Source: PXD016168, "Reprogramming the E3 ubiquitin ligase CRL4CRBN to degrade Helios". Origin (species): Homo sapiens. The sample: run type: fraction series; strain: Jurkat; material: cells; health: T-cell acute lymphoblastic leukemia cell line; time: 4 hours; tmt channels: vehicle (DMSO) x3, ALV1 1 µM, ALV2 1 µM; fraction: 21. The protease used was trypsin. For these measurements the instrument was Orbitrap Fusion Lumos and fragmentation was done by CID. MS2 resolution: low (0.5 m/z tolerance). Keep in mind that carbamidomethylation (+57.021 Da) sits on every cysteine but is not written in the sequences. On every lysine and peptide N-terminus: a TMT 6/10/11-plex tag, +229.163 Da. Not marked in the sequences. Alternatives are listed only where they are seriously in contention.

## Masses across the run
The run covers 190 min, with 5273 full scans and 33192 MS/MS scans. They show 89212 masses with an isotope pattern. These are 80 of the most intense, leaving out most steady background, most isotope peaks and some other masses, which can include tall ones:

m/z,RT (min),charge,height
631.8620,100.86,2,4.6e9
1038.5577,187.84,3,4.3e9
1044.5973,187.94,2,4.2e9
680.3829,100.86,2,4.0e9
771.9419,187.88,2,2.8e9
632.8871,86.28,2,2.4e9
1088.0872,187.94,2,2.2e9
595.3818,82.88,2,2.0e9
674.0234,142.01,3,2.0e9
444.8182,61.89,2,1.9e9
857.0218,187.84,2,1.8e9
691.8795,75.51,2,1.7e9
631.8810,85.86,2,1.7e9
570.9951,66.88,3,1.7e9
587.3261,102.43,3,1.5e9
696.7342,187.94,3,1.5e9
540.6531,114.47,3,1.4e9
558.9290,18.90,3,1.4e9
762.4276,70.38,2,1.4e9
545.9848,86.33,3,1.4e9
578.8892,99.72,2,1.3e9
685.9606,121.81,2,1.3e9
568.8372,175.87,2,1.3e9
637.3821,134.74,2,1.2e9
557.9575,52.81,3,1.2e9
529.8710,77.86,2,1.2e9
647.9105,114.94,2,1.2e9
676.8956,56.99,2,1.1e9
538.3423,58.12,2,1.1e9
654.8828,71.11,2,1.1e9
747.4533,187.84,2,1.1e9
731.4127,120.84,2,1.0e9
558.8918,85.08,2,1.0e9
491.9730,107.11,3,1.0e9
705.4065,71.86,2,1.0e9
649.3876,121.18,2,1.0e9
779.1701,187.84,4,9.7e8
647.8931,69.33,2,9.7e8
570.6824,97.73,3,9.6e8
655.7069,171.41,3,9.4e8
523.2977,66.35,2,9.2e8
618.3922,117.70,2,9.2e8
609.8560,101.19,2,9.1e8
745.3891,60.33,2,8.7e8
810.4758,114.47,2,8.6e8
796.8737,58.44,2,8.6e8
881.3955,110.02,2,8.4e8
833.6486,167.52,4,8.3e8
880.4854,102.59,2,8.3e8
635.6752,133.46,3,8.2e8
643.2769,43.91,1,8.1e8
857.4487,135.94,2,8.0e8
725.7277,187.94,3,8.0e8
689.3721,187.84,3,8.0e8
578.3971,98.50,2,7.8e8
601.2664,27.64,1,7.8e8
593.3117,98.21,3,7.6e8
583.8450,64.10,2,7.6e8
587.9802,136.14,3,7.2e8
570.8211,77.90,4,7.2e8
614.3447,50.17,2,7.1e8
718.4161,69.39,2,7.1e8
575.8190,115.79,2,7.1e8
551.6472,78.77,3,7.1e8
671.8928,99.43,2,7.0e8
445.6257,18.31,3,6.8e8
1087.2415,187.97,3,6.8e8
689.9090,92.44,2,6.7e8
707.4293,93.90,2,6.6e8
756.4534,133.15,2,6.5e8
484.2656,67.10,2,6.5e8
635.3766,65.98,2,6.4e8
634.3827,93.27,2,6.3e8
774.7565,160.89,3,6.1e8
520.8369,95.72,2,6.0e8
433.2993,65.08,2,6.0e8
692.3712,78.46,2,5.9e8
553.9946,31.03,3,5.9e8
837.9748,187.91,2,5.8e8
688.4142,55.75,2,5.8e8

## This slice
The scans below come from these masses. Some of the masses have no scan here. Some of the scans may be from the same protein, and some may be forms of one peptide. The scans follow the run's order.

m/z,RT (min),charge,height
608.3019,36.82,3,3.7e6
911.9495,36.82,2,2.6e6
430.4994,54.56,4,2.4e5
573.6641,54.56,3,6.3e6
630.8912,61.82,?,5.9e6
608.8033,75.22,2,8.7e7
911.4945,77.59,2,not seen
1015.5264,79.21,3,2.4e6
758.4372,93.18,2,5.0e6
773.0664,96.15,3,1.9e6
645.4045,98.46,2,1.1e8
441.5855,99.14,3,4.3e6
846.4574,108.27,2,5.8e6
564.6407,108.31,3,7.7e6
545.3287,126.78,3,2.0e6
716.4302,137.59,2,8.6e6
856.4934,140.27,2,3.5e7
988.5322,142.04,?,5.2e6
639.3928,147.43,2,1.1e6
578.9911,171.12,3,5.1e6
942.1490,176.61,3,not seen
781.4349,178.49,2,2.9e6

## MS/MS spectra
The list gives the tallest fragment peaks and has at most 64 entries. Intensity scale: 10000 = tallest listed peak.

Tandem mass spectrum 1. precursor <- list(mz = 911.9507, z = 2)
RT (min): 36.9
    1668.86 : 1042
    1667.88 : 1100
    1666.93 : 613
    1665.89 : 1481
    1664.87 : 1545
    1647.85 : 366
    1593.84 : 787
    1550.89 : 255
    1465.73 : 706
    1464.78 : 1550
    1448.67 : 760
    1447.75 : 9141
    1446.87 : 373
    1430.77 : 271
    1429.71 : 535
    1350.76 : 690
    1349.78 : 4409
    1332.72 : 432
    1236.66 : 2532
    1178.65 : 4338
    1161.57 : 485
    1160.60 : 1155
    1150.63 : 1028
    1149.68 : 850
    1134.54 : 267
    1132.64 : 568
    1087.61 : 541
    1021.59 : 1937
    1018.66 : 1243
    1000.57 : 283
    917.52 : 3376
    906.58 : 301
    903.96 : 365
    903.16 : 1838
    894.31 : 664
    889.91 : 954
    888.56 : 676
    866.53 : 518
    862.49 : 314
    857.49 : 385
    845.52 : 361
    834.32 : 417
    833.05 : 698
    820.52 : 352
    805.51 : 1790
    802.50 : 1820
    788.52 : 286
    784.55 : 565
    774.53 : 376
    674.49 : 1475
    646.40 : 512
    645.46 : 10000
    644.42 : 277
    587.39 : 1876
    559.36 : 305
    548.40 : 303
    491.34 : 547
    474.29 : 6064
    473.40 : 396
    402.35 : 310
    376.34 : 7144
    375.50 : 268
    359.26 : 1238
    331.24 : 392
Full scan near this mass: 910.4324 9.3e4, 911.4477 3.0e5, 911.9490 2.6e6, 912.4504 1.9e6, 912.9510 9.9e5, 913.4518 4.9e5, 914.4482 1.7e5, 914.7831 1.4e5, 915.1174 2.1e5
Best match: EDLSQDTCPGDK - 99%
Ions assigned: a1 = 331.24, b1 = 359.26, y1 = 376.34, y2-H2O = 473.40, b2 = 474.29, y2 = 491.34, y3 = 548.40, a3 = 559.36, b3 = 587.39, y4 = 645.46, b4 = 674.49, a5 = 774.53, b5-H2O = 784.55, y5-NH3 = 788.52, b5 = 802.50, y5 = 805.51, y6-H2O = 888.56, precursor-H2O++ = 903.16, y6 = 906.58, b6 = 917.52, b7-H2O = 1000.57, b7 = 1018.66, y7 = 1021.59, y8-NH3 = 1132.64, y8 = 1149.68, a8 = 1150.63, b8-H2O = 1160.60, b8 = 1178.65, y9 = 1236.66, y10 = 1349.78, y10 isotope = 1350.76, b11-H2O = 1429.71, y11-H2O = 1446.87, b11 = 1447.75, b11 isotope = 1448.67, y11 = 1464.78, y11 isotope = 1465.73

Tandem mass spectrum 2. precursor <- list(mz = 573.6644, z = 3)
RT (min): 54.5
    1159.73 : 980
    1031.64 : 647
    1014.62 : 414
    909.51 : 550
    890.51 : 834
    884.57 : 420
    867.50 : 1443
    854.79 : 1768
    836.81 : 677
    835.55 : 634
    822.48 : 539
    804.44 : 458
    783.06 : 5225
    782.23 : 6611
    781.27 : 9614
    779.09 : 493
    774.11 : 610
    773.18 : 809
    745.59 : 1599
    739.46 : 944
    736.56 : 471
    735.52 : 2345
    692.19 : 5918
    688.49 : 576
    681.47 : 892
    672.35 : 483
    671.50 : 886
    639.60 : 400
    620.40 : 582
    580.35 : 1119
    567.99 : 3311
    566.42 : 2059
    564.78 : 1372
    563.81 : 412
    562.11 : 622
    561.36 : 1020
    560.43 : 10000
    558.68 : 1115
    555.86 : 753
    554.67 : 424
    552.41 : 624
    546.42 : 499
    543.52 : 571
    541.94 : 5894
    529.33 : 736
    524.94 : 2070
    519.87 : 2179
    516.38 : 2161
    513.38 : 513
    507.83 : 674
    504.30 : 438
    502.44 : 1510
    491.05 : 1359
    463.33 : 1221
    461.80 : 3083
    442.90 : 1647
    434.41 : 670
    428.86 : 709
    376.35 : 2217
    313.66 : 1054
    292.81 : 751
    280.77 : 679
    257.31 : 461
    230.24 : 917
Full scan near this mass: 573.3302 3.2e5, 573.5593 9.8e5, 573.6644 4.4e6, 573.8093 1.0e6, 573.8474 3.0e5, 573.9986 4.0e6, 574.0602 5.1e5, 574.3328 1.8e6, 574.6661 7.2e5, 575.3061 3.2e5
Best match: CRPLQFQPSK - 99%
Ions assigned: y3++ = 280.77, y1 = 376.35, b5++ = 442.90, y2 = 463.33, b6++ = 516.38, b2-NH3 = 529.33, b2 = 546.42, y3 = 560.43, y3 isotope = 561.36, precursor-H2O+++ = 567.99, b7++ = 580.35, y4-NH3 = 671.50, y4 = 688.49, b4-NH3 = 739.46, y5 = 835.55, b5 = 884.57, b6-NH3 = 1014.62, b6 = 1031.64, b7 = 1159.73

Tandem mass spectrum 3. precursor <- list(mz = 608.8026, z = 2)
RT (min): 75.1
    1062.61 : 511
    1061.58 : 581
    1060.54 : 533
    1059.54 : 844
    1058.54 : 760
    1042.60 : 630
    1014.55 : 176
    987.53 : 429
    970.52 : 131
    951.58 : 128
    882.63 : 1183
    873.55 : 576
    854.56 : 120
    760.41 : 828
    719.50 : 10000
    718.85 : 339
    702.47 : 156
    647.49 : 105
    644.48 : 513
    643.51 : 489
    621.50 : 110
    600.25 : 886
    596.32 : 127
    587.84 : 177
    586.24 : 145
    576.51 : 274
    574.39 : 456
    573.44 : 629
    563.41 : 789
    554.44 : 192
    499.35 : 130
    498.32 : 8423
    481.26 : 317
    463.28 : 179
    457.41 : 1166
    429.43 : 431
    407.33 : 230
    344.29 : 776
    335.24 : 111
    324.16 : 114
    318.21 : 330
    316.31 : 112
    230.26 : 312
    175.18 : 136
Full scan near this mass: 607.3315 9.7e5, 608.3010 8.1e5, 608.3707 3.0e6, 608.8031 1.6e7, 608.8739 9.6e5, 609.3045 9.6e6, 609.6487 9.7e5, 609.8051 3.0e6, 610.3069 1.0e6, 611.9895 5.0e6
Best match: NIFDYCR - 99%
Ions assigned: y1 = 175.18, a1 = 316.31, y2-NH3 = 318.21, y2 = 335.24, b1 = 344.29, a2 = 429.43, b2 = 457.41, y3-NH3 = 481.26, y3 = 498.32, y3 isotope = 499.35, a3 = 576.51, b4 = 719.50, y5 = 760.41, y6 = 873.55, b5 = 882.63, b6 = 1042.60

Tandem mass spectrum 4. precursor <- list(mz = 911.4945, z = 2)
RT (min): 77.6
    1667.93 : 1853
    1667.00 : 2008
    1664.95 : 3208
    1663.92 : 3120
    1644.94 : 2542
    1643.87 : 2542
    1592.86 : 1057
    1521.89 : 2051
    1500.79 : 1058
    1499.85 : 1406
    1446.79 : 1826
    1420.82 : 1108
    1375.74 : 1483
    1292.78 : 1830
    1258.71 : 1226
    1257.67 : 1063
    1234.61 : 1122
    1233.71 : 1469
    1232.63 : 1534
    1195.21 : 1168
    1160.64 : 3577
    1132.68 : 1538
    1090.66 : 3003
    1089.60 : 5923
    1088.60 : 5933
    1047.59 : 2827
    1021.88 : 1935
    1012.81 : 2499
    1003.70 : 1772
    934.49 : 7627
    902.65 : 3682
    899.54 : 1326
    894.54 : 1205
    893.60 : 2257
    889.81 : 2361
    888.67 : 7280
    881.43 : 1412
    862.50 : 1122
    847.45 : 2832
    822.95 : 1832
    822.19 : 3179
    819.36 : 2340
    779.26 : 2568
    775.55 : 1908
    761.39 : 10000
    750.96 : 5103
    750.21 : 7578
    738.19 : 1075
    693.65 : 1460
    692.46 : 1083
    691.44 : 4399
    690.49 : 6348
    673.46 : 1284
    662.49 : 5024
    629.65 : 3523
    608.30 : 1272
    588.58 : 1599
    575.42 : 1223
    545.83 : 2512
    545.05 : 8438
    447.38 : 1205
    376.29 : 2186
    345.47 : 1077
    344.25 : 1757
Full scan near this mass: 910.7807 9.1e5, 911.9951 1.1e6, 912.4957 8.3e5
Best match: ATQCEDLLSQAK - 99%
Ions assigned: y1 = 376.29, y2 = 447.38, y3 = 575.42, y4 = 662.49, b4-NH3 = 673.46, b4 = 690.49, y11++ = 761.39, y5 = 775.55, b5 = 819.36, y6 = 888.67, y6 isotope = 889.81, precursor-H2O++ = 902.65, b6 = 934.49, y7 = 1003.70, b7 = 1047.59, y8 = 1132.68, b8 = 1160.64, y9 = 1292.78, b10 = 1375.74, y10 = 1420.82, b11 = 1446.79, y11 = 1521.89

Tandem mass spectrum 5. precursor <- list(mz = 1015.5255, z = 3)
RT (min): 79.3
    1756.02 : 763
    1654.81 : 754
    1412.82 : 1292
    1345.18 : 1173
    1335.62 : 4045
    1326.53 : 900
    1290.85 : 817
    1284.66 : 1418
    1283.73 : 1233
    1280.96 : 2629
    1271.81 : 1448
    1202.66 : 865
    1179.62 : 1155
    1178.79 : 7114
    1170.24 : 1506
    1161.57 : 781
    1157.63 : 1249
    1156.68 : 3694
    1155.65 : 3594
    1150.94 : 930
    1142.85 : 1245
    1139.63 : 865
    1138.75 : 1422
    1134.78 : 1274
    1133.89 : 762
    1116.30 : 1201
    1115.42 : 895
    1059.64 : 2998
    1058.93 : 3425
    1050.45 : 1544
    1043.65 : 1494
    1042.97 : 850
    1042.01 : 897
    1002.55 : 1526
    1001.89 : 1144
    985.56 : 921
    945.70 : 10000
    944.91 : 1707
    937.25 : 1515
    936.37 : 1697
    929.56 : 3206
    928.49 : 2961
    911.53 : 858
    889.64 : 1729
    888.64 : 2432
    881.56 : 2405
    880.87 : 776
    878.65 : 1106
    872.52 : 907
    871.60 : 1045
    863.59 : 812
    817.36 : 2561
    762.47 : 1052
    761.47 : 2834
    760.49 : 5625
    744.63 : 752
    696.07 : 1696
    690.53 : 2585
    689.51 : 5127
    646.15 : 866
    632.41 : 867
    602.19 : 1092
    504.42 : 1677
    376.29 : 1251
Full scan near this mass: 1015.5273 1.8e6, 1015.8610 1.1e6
Best match: no reliable match

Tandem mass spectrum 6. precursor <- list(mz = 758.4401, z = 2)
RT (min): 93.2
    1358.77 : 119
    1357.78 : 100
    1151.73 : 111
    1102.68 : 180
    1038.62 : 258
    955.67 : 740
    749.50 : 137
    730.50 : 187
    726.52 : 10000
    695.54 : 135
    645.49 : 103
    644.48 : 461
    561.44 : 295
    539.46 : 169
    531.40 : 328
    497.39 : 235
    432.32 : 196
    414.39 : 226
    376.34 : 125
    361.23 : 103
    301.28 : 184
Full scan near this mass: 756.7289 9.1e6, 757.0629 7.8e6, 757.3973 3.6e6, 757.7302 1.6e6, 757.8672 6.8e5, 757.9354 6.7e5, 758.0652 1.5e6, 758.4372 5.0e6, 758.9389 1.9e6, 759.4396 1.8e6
Best match: AIM[+15.9949]PYGVYK - 90%
Ions assigned: b1 = 301.28, y1 = 376.34, b2 = 414.39, y2 = 539.46, b3 = 561.44, y6 = 955.67

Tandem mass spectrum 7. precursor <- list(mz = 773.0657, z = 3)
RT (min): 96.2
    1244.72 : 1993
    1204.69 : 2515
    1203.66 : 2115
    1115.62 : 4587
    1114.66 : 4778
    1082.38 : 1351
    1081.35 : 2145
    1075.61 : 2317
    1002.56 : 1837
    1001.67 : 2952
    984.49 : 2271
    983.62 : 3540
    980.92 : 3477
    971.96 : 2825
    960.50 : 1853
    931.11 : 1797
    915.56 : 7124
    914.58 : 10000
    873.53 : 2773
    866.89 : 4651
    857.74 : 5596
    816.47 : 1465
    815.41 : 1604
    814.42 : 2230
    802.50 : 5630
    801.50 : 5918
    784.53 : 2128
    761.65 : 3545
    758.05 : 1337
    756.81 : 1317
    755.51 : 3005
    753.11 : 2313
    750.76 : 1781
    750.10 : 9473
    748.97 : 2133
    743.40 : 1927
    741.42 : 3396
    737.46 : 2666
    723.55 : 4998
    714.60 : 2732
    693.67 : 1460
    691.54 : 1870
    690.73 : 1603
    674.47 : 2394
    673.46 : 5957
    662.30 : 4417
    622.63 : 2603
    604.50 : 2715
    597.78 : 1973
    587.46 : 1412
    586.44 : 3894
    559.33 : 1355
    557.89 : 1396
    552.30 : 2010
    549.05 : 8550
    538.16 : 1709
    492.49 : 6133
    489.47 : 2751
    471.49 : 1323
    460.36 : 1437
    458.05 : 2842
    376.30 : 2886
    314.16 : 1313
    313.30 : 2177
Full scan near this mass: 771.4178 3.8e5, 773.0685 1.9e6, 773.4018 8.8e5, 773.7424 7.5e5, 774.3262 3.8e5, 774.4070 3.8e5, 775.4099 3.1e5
Best match: no peptide assigned

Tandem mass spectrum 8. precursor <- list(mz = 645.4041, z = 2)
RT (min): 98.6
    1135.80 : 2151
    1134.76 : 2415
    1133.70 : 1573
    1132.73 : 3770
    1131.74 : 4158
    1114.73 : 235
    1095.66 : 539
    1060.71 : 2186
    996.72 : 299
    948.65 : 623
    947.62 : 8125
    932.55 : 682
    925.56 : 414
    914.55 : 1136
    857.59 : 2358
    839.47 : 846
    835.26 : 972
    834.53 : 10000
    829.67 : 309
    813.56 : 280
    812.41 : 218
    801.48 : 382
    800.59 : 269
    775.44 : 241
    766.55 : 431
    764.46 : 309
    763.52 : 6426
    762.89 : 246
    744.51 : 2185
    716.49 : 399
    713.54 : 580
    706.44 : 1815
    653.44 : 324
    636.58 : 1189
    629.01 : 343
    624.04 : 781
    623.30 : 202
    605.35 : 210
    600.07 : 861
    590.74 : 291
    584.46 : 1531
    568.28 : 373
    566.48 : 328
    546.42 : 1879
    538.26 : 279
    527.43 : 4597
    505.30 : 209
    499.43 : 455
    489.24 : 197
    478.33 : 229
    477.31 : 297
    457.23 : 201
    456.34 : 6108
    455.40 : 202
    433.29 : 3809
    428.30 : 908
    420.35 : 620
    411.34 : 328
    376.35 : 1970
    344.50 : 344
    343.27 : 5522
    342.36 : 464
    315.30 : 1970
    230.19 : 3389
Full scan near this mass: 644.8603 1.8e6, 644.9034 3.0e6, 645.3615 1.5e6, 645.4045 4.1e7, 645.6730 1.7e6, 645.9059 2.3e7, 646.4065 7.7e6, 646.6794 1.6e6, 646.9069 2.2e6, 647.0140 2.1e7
Best match: LIAGCIGK - 99%
Ions assigned: a1 = 315.30, b1 = 343.27, y1 = 376.35, a2 = 428.30, y2 = 433.29, b2 = 456.34, b2 isotope = 457.23, a3 = 499.43, b3 = 527.43, y3 = 546.42, b4-H2O = 566.48, b4 = 584.46, precursor-H2O++ = 636.58, y4 = 706.44, a5 = 716.49, b5 = 744.51, y5 = 763.52, y5 isotope = 764.46, a6 = 829.67, y6 = 834.53, b6-H2O = 839.47, b6 = 857.59, b7 = 914.55, y7 = 947.62, y7 isotope = 948.65

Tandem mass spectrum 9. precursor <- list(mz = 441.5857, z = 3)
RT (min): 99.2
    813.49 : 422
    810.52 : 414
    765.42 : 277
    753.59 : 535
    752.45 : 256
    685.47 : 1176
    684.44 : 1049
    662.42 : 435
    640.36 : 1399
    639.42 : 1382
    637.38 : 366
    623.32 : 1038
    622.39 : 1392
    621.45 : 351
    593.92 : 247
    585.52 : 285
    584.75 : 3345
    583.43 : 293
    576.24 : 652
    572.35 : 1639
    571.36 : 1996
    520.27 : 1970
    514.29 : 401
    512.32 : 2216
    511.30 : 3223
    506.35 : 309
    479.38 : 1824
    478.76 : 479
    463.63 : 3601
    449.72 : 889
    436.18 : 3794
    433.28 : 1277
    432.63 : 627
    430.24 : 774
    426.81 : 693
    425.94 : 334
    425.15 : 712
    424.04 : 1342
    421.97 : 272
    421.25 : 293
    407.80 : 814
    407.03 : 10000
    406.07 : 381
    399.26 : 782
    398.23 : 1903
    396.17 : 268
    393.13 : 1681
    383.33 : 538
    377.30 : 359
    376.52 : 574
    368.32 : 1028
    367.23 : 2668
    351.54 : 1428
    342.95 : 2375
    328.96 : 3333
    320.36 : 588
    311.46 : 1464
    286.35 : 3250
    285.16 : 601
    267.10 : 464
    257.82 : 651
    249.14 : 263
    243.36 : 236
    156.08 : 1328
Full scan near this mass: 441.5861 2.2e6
Best match: HFGLQILEH - 99%
Ions assigned: y1 = 156.08, y2-H2O = 267.10, y2 = 285.16, b3++ = 286.35, y5++ = 320.36, b4++ = 342.95, b1 = 367.23, y3 = 398.23, b5++ = 407.03, b6++ = 463.63, y8++ = 478.76, y4 = 511.30, b2 = 514.29, b7++ = 520.27, b3 = 571.36, b8++ = 584.75, y5 = 639.42, b4 = 684.44, y6 = 752.45

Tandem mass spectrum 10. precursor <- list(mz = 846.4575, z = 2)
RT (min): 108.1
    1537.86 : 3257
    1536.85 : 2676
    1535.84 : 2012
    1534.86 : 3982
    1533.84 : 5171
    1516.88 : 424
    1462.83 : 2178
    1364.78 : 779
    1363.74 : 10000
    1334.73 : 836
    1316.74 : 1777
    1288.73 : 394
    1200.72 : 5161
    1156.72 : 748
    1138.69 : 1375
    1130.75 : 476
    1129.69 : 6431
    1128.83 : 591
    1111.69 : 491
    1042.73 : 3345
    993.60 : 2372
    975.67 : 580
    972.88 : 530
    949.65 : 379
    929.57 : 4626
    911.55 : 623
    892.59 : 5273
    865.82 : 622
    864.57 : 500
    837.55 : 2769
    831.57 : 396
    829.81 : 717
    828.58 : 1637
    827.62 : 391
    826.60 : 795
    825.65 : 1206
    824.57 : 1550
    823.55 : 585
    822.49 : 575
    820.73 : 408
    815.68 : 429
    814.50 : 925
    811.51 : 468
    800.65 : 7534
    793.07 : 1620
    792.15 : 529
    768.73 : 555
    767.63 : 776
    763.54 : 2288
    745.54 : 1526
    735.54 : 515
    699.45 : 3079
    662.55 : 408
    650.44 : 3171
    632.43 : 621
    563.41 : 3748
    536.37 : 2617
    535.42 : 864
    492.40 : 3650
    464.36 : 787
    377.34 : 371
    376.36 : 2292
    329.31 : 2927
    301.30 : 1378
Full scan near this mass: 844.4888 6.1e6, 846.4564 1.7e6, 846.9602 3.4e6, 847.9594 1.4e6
Best match: VYASLETYCK - 99%
Ions assigned: a1 = 301.30, b1 = 329.31, y1 = 376.36, y1 isotope = 377.34, a2 = 464.36, b2 = 492.40, a3 = 535.42, y2 = 536.37, b3 = 563.41, b4-H2O = 632.43, b4 = 650.44, y3 = 699.45, a5 = 735.54, b5-H2O = 745.54, b5 = 763.54, y4 = 800.65, precursor-H2O++ = 837.55, a6 = 864.57, b6 = 892.59, y5-H2O = 911.55, y5 = 929.57, b7-H2O = 975.67, b7 = 993.60, y6 = 1042.73, y7-H2O = 1111.69, y7 = 1129.69, y7 isotope = 1130.75, b8-H2O = 1138.69, b8 = 1156.72, y8 = 1200.72, a9 = 1288.73, b9 = 1316.74, y9 = 1363.74, y9 isotope = 1364.78

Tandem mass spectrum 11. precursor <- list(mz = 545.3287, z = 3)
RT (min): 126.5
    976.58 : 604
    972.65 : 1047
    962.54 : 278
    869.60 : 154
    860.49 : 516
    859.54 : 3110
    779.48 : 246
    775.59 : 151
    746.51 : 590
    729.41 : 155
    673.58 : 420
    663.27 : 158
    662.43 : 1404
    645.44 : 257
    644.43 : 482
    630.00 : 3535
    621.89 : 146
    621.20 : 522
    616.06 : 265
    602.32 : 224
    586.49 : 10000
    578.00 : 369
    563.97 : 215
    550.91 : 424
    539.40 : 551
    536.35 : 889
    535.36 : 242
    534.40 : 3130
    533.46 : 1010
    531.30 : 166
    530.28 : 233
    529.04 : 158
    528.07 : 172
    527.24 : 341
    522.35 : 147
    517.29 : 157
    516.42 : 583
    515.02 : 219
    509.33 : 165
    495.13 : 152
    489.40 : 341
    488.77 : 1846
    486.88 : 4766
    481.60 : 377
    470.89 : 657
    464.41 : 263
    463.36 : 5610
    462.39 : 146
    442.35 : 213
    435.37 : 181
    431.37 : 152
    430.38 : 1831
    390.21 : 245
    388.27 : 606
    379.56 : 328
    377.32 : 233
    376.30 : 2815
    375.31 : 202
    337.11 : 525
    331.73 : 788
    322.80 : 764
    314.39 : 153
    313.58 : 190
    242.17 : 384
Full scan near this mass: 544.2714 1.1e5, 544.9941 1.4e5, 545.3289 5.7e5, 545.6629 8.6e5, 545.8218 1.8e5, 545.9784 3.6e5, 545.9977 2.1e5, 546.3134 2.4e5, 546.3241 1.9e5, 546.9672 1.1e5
Best match: LVCSGLLQASK - 99%
Ions assigned: y4++ = 331.73, y1 = 376.30, y1 isotope = 377.32, y5++ = 388.27, b6++ = 430.38, b2 = 442.35, y2 = 463.36, b7++ = 486.88, y3-H2O = 516.42, y3-H2O isotope = 517.29, y3 = 534.40, y3 isotope = 535.36, b8++ = 550.91, b9++ = 586.49, b3 = 602.32, b10++ = 630.00, y4-H2O = 644.43, y4 = 662.43, y4 isotope = 663.27, b5 = 746.51, y5 = 775.59, b6 = 859.54, b6 isotope = 860.49, b7 = 972.65

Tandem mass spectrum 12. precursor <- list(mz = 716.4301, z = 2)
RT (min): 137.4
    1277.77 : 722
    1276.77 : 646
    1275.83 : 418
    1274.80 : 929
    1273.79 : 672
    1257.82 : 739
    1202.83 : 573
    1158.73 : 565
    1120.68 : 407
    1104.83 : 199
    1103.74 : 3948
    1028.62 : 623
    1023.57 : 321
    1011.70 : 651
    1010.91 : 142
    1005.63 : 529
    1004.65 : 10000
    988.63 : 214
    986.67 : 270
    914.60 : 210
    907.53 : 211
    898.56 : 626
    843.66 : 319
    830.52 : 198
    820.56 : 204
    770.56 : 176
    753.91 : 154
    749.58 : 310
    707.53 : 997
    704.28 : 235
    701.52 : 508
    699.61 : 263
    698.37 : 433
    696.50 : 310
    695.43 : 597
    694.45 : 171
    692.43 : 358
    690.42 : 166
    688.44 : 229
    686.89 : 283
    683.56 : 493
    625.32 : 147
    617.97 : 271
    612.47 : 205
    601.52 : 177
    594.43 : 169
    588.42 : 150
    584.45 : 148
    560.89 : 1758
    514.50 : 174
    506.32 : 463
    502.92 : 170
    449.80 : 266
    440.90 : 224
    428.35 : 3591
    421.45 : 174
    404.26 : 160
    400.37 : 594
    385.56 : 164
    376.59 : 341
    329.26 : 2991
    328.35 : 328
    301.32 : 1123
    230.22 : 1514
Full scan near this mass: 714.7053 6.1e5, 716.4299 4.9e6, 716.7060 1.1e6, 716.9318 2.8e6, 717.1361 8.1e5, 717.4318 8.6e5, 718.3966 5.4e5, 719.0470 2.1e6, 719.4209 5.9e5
Best match: VVPSASQLFVR - 99%
Ions assigned: a1 = 301.32, b1 = 329.26, a2 = 400.37, b2 = 428.35, b4-H2O = 594.43, b4 = 612.47, b5 = 683.56, precursor-H2O++ = 707.53, y6 = 749.58, b6 = 770.56, y7 = 820.56, b7 = 898.56, y8 = 907.53, y9-H2O = 986.67, y9 = 1004.65, y9 isotope = 1005.63, b8 = 1011.70, y10 = 1103.74, y10 isotope = 1104.83, b9 = 1158.73, b10 = 1257.82

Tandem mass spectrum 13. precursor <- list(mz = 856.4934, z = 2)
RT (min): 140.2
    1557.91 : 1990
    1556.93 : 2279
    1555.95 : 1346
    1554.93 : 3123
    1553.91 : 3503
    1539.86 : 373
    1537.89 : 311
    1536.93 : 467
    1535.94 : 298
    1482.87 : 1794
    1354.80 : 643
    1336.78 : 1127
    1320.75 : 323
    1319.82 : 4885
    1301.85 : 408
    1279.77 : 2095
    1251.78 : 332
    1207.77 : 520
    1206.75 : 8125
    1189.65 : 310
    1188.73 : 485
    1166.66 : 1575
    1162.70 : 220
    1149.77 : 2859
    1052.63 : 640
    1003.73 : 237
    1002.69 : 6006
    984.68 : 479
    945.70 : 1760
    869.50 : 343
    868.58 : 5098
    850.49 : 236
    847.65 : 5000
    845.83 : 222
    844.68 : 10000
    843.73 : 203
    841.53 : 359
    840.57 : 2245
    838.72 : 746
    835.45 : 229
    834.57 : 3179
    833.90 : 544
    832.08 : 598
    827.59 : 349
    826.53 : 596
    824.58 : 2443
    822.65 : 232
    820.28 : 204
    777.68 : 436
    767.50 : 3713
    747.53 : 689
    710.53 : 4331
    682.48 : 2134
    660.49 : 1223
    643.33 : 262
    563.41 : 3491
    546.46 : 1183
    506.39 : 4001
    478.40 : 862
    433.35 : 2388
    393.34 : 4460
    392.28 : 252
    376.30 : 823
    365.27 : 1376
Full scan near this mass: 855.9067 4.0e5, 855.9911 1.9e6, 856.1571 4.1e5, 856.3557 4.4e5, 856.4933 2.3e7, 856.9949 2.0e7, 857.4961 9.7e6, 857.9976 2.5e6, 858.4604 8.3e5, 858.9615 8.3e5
Best match: YLGFGTPSNLGK - 99%
Ions assigned: a1 = 365.27, y1 = 376.30, b1 = 393.34, y2 = 433.35, a2 = 478.40, b2 = 506.39, y3 = 546.46, b3 = 563.41, y4 = 660.49, a4 = 682.48, b4 = 710.53, y5 = 747.53, b5 = 767.50, y6-H2O = 826.53, a6 = 840.57, y6 = 844.68, y6 isotope = 845.83, precursor-H2O++ = 847.65, b6-H2O = 850.49, b6 = 868.58, b6 isotope = 869.50, y7 = 945.70, y8-H2O = 984.68, y8 = 1002.69, y8 isotope = 1003.73, b8 = 1052.63, y9 = 1149.77, b9 = 1166.66, y10-H2O = 1188.73, y10 = 1206.75, y10 isotope = 1207.77, a10 = 1251.78, b10 = 1279.77, y11-H2O = 1301.85, y11 = 1319.82, y11 isotope = 1320.75, b11 = 1336.78

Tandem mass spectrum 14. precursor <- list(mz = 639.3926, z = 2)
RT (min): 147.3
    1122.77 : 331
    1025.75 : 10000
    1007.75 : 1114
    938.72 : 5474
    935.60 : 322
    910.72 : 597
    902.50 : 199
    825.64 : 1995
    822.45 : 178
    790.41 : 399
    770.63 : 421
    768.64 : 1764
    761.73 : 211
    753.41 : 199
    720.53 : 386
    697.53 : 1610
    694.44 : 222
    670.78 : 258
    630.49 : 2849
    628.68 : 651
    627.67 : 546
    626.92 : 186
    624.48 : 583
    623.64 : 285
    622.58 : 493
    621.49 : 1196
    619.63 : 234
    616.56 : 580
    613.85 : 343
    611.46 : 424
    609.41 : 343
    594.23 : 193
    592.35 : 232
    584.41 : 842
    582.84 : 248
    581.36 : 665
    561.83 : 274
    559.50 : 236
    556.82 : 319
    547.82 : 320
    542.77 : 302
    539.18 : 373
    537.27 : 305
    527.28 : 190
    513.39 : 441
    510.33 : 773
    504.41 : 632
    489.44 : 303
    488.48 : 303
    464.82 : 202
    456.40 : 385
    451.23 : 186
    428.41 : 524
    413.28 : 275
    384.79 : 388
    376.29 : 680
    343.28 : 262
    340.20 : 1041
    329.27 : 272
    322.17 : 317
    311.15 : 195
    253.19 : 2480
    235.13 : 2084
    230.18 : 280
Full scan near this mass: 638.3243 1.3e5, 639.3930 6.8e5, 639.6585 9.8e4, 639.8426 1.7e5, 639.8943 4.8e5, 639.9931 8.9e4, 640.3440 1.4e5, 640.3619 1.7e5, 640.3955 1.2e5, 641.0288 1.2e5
Best match: LLQIAGISPH - 99%
Ions assigned: y2-H2O = 235.13, y2 = 253.19, y3-H2O = 322.17, y3 = 340.20, b1 = 343.28, a2 = 428.41, b2 = 456.40, y5 = 510.33, y6 = 581.36, b3 = 584.41, precursor-H2O++ = 630.49, y7 = 694.44, b4 = 697.53, b5 = 768.64, b6 = 825.64, a7 = 910.72, y9 = 935.60, b7 = 938.72, b8-H2O = 1007.75, b8 = 1025.75, b9 = 1122.77

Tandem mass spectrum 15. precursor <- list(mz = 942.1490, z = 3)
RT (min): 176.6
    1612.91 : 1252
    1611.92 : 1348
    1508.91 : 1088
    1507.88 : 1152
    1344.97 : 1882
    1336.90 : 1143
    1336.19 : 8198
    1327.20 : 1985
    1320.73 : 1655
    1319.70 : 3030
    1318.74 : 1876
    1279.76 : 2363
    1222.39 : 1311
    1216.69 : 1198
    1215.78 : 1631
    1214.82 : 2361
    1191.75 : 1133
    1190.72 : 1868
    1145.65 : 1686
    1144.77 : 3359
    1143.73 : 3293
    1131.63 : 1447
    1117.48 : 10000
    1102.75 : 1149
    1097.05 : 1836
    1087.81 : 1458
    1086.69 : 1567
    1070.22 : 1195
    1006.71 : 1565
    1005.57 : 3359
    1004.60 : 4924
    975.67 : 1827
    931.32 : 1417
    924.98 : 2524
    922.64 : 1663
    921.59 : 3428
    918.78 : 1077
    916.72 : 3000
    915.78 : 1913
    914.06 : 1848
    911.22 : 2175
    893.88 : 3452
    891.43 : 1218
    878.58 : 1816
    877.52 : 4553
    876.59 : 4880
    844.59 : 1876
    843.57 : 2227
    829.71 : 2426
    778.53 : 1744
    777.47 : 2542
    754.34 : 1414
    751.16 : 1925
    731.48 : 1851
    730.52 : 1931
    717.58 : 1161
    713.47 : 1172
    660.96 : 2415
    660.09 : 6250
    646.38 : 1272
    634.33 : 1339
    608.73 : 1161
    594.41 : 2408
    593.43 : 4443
Best match: LATMMVQGQEYEAGGSVIHPLNLH - 90%
Ions assigned: y5 = 593.43, b4 = 646.38, b10++ = 660.09, y6-NH3 = 713.47, y6 = 730.52, b5 = 777.47, y7 = 843.57, b6 = 876.59, y17++ = 911.22, b7 = 1004.60, b7 isotope = 1005.57, y10 = 1086.69, y11 = 1143.73, y12 = 1214.82, y12 isotope = 1215.78, b10 = 1318.74

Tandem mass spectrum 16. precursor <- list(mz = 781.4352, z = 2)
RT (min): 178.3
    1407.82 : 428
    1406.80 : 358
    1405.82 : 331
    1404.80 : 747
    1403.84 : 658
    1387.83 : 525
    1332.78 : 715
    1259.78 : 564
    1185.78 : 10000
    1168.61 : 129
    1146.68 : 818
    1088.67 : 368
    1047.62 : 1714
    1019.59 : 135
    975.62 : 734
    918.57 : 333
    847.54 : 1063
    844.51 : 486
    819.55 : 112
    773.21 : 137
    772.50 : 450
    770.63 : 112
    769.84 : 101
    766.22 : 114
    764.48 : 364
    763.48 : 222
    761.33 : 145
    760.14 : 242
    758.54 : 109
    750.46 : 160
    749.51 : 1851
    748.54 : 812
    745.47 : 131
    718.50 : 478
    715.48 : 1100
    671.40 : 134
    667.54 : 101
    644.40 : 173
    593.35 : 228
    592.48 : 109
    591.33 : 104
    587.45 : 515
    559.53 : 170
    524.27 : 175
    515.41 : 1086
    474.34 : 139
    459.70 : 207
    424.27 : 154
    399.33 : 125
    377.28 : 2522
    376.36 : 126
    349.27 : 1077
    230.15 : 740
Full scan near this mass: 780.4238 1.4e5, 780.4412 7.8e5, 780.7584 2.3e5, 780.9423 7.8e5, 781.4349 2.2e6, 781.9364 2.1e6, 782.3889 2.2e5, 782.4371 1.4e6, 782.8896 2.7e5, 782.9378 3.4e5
Best match: FPLMEAEVLQR - 99%
Ions assigned: a1 = 349.27, b1 = 377.28, b2 = 474.34, y4 = 515.41, b3 = 587.45, y10++ = 593.35, y6 = 715.48, b4 = 718.50, precursor-H2O++ = 772.50, y7 = 844.51, b5 = 847.54, b6 = 918.57, y8 = 975.62, b7 = 1047.62, y9 = 1088.67, b8 = 1146.68, y10 = 1185.78, b9 = 1259.78, b10 = 1387.83

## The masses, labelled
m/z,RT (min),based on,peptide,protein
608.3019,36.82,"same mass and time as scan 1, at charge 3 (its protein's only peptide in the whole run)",EDLSQDTCPGDK,ZNF264 (rests on one peptide)
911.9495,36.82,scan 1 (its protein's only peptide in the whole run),EDLSQDTCPGDK,ZNF264 (rests on one peptide)
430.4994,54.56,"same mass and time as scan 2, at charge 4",CRPLQFQPSK,ATE1
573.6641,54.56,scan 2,CRPLQFQPSK,ATE1
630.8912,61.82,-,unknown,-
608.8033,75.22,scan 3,NIFDYCR,ACBD6
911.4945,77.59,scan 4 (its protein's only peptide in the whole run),ATQCEDLLSQAK,ASAP1 (rests on one peptide)
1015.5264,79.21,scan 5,unknown,-
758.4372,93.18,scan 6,AIM[+15.9949]PYGVYK,ATE1
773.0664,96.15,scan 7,unknown,-
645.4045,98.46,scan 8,LIAGCIGK,XPO5
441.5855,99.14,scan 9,HFGLQILEH,XPO5
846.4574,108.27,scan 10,VYASLETYCK,RXRB
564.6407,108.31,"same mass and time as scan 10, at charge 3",VYASLETYCK,RXRB
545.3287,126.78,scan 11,LVCSGLLQASK,PCYOX1
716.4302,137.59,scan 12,VVPSASQLFVR,SHKBP1
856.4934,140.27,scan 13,YLGFGTPSNLGK,CLPX
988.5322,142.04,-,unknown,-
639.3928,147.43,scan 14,LLQIAGISPH,CLPX
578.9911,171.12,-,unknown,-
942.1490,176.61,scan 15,LATMMVQGQEYEAGGSVIHPLNLH,PCYOX1
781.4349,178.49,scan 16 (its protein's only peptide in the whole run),FPLMEAEVLQR,KLHL22 (rests on one peptide)

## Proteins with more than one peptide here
- Scans 2 and 6: 2 peptides of Arginyl-tRNA--protein transferase 1 (ATE1, O95260). These scans cover residues 79-88 and 478-486 of its 518 residues.
- Scans 8 and 9: 2 peptides of Exportin-5 (XPO5, Q9HAV4). These scans cover residues 65-73 and 1153-1160 of its 1204 residues.
- Scans 11 and 15: 2 peptides of Prenylcysteine oxidase 1 (PCYOX1, Q9UHG3). These scans cover residues 75-98 and 256-266 of its 505 residues.
- Scans 13 and 14: 2 peptides of ATP-dependent clpX-like chaperone, mitochondrial (CLPX, O76031). These scans cover residues 240-249 and 438-449 of its 633 residues.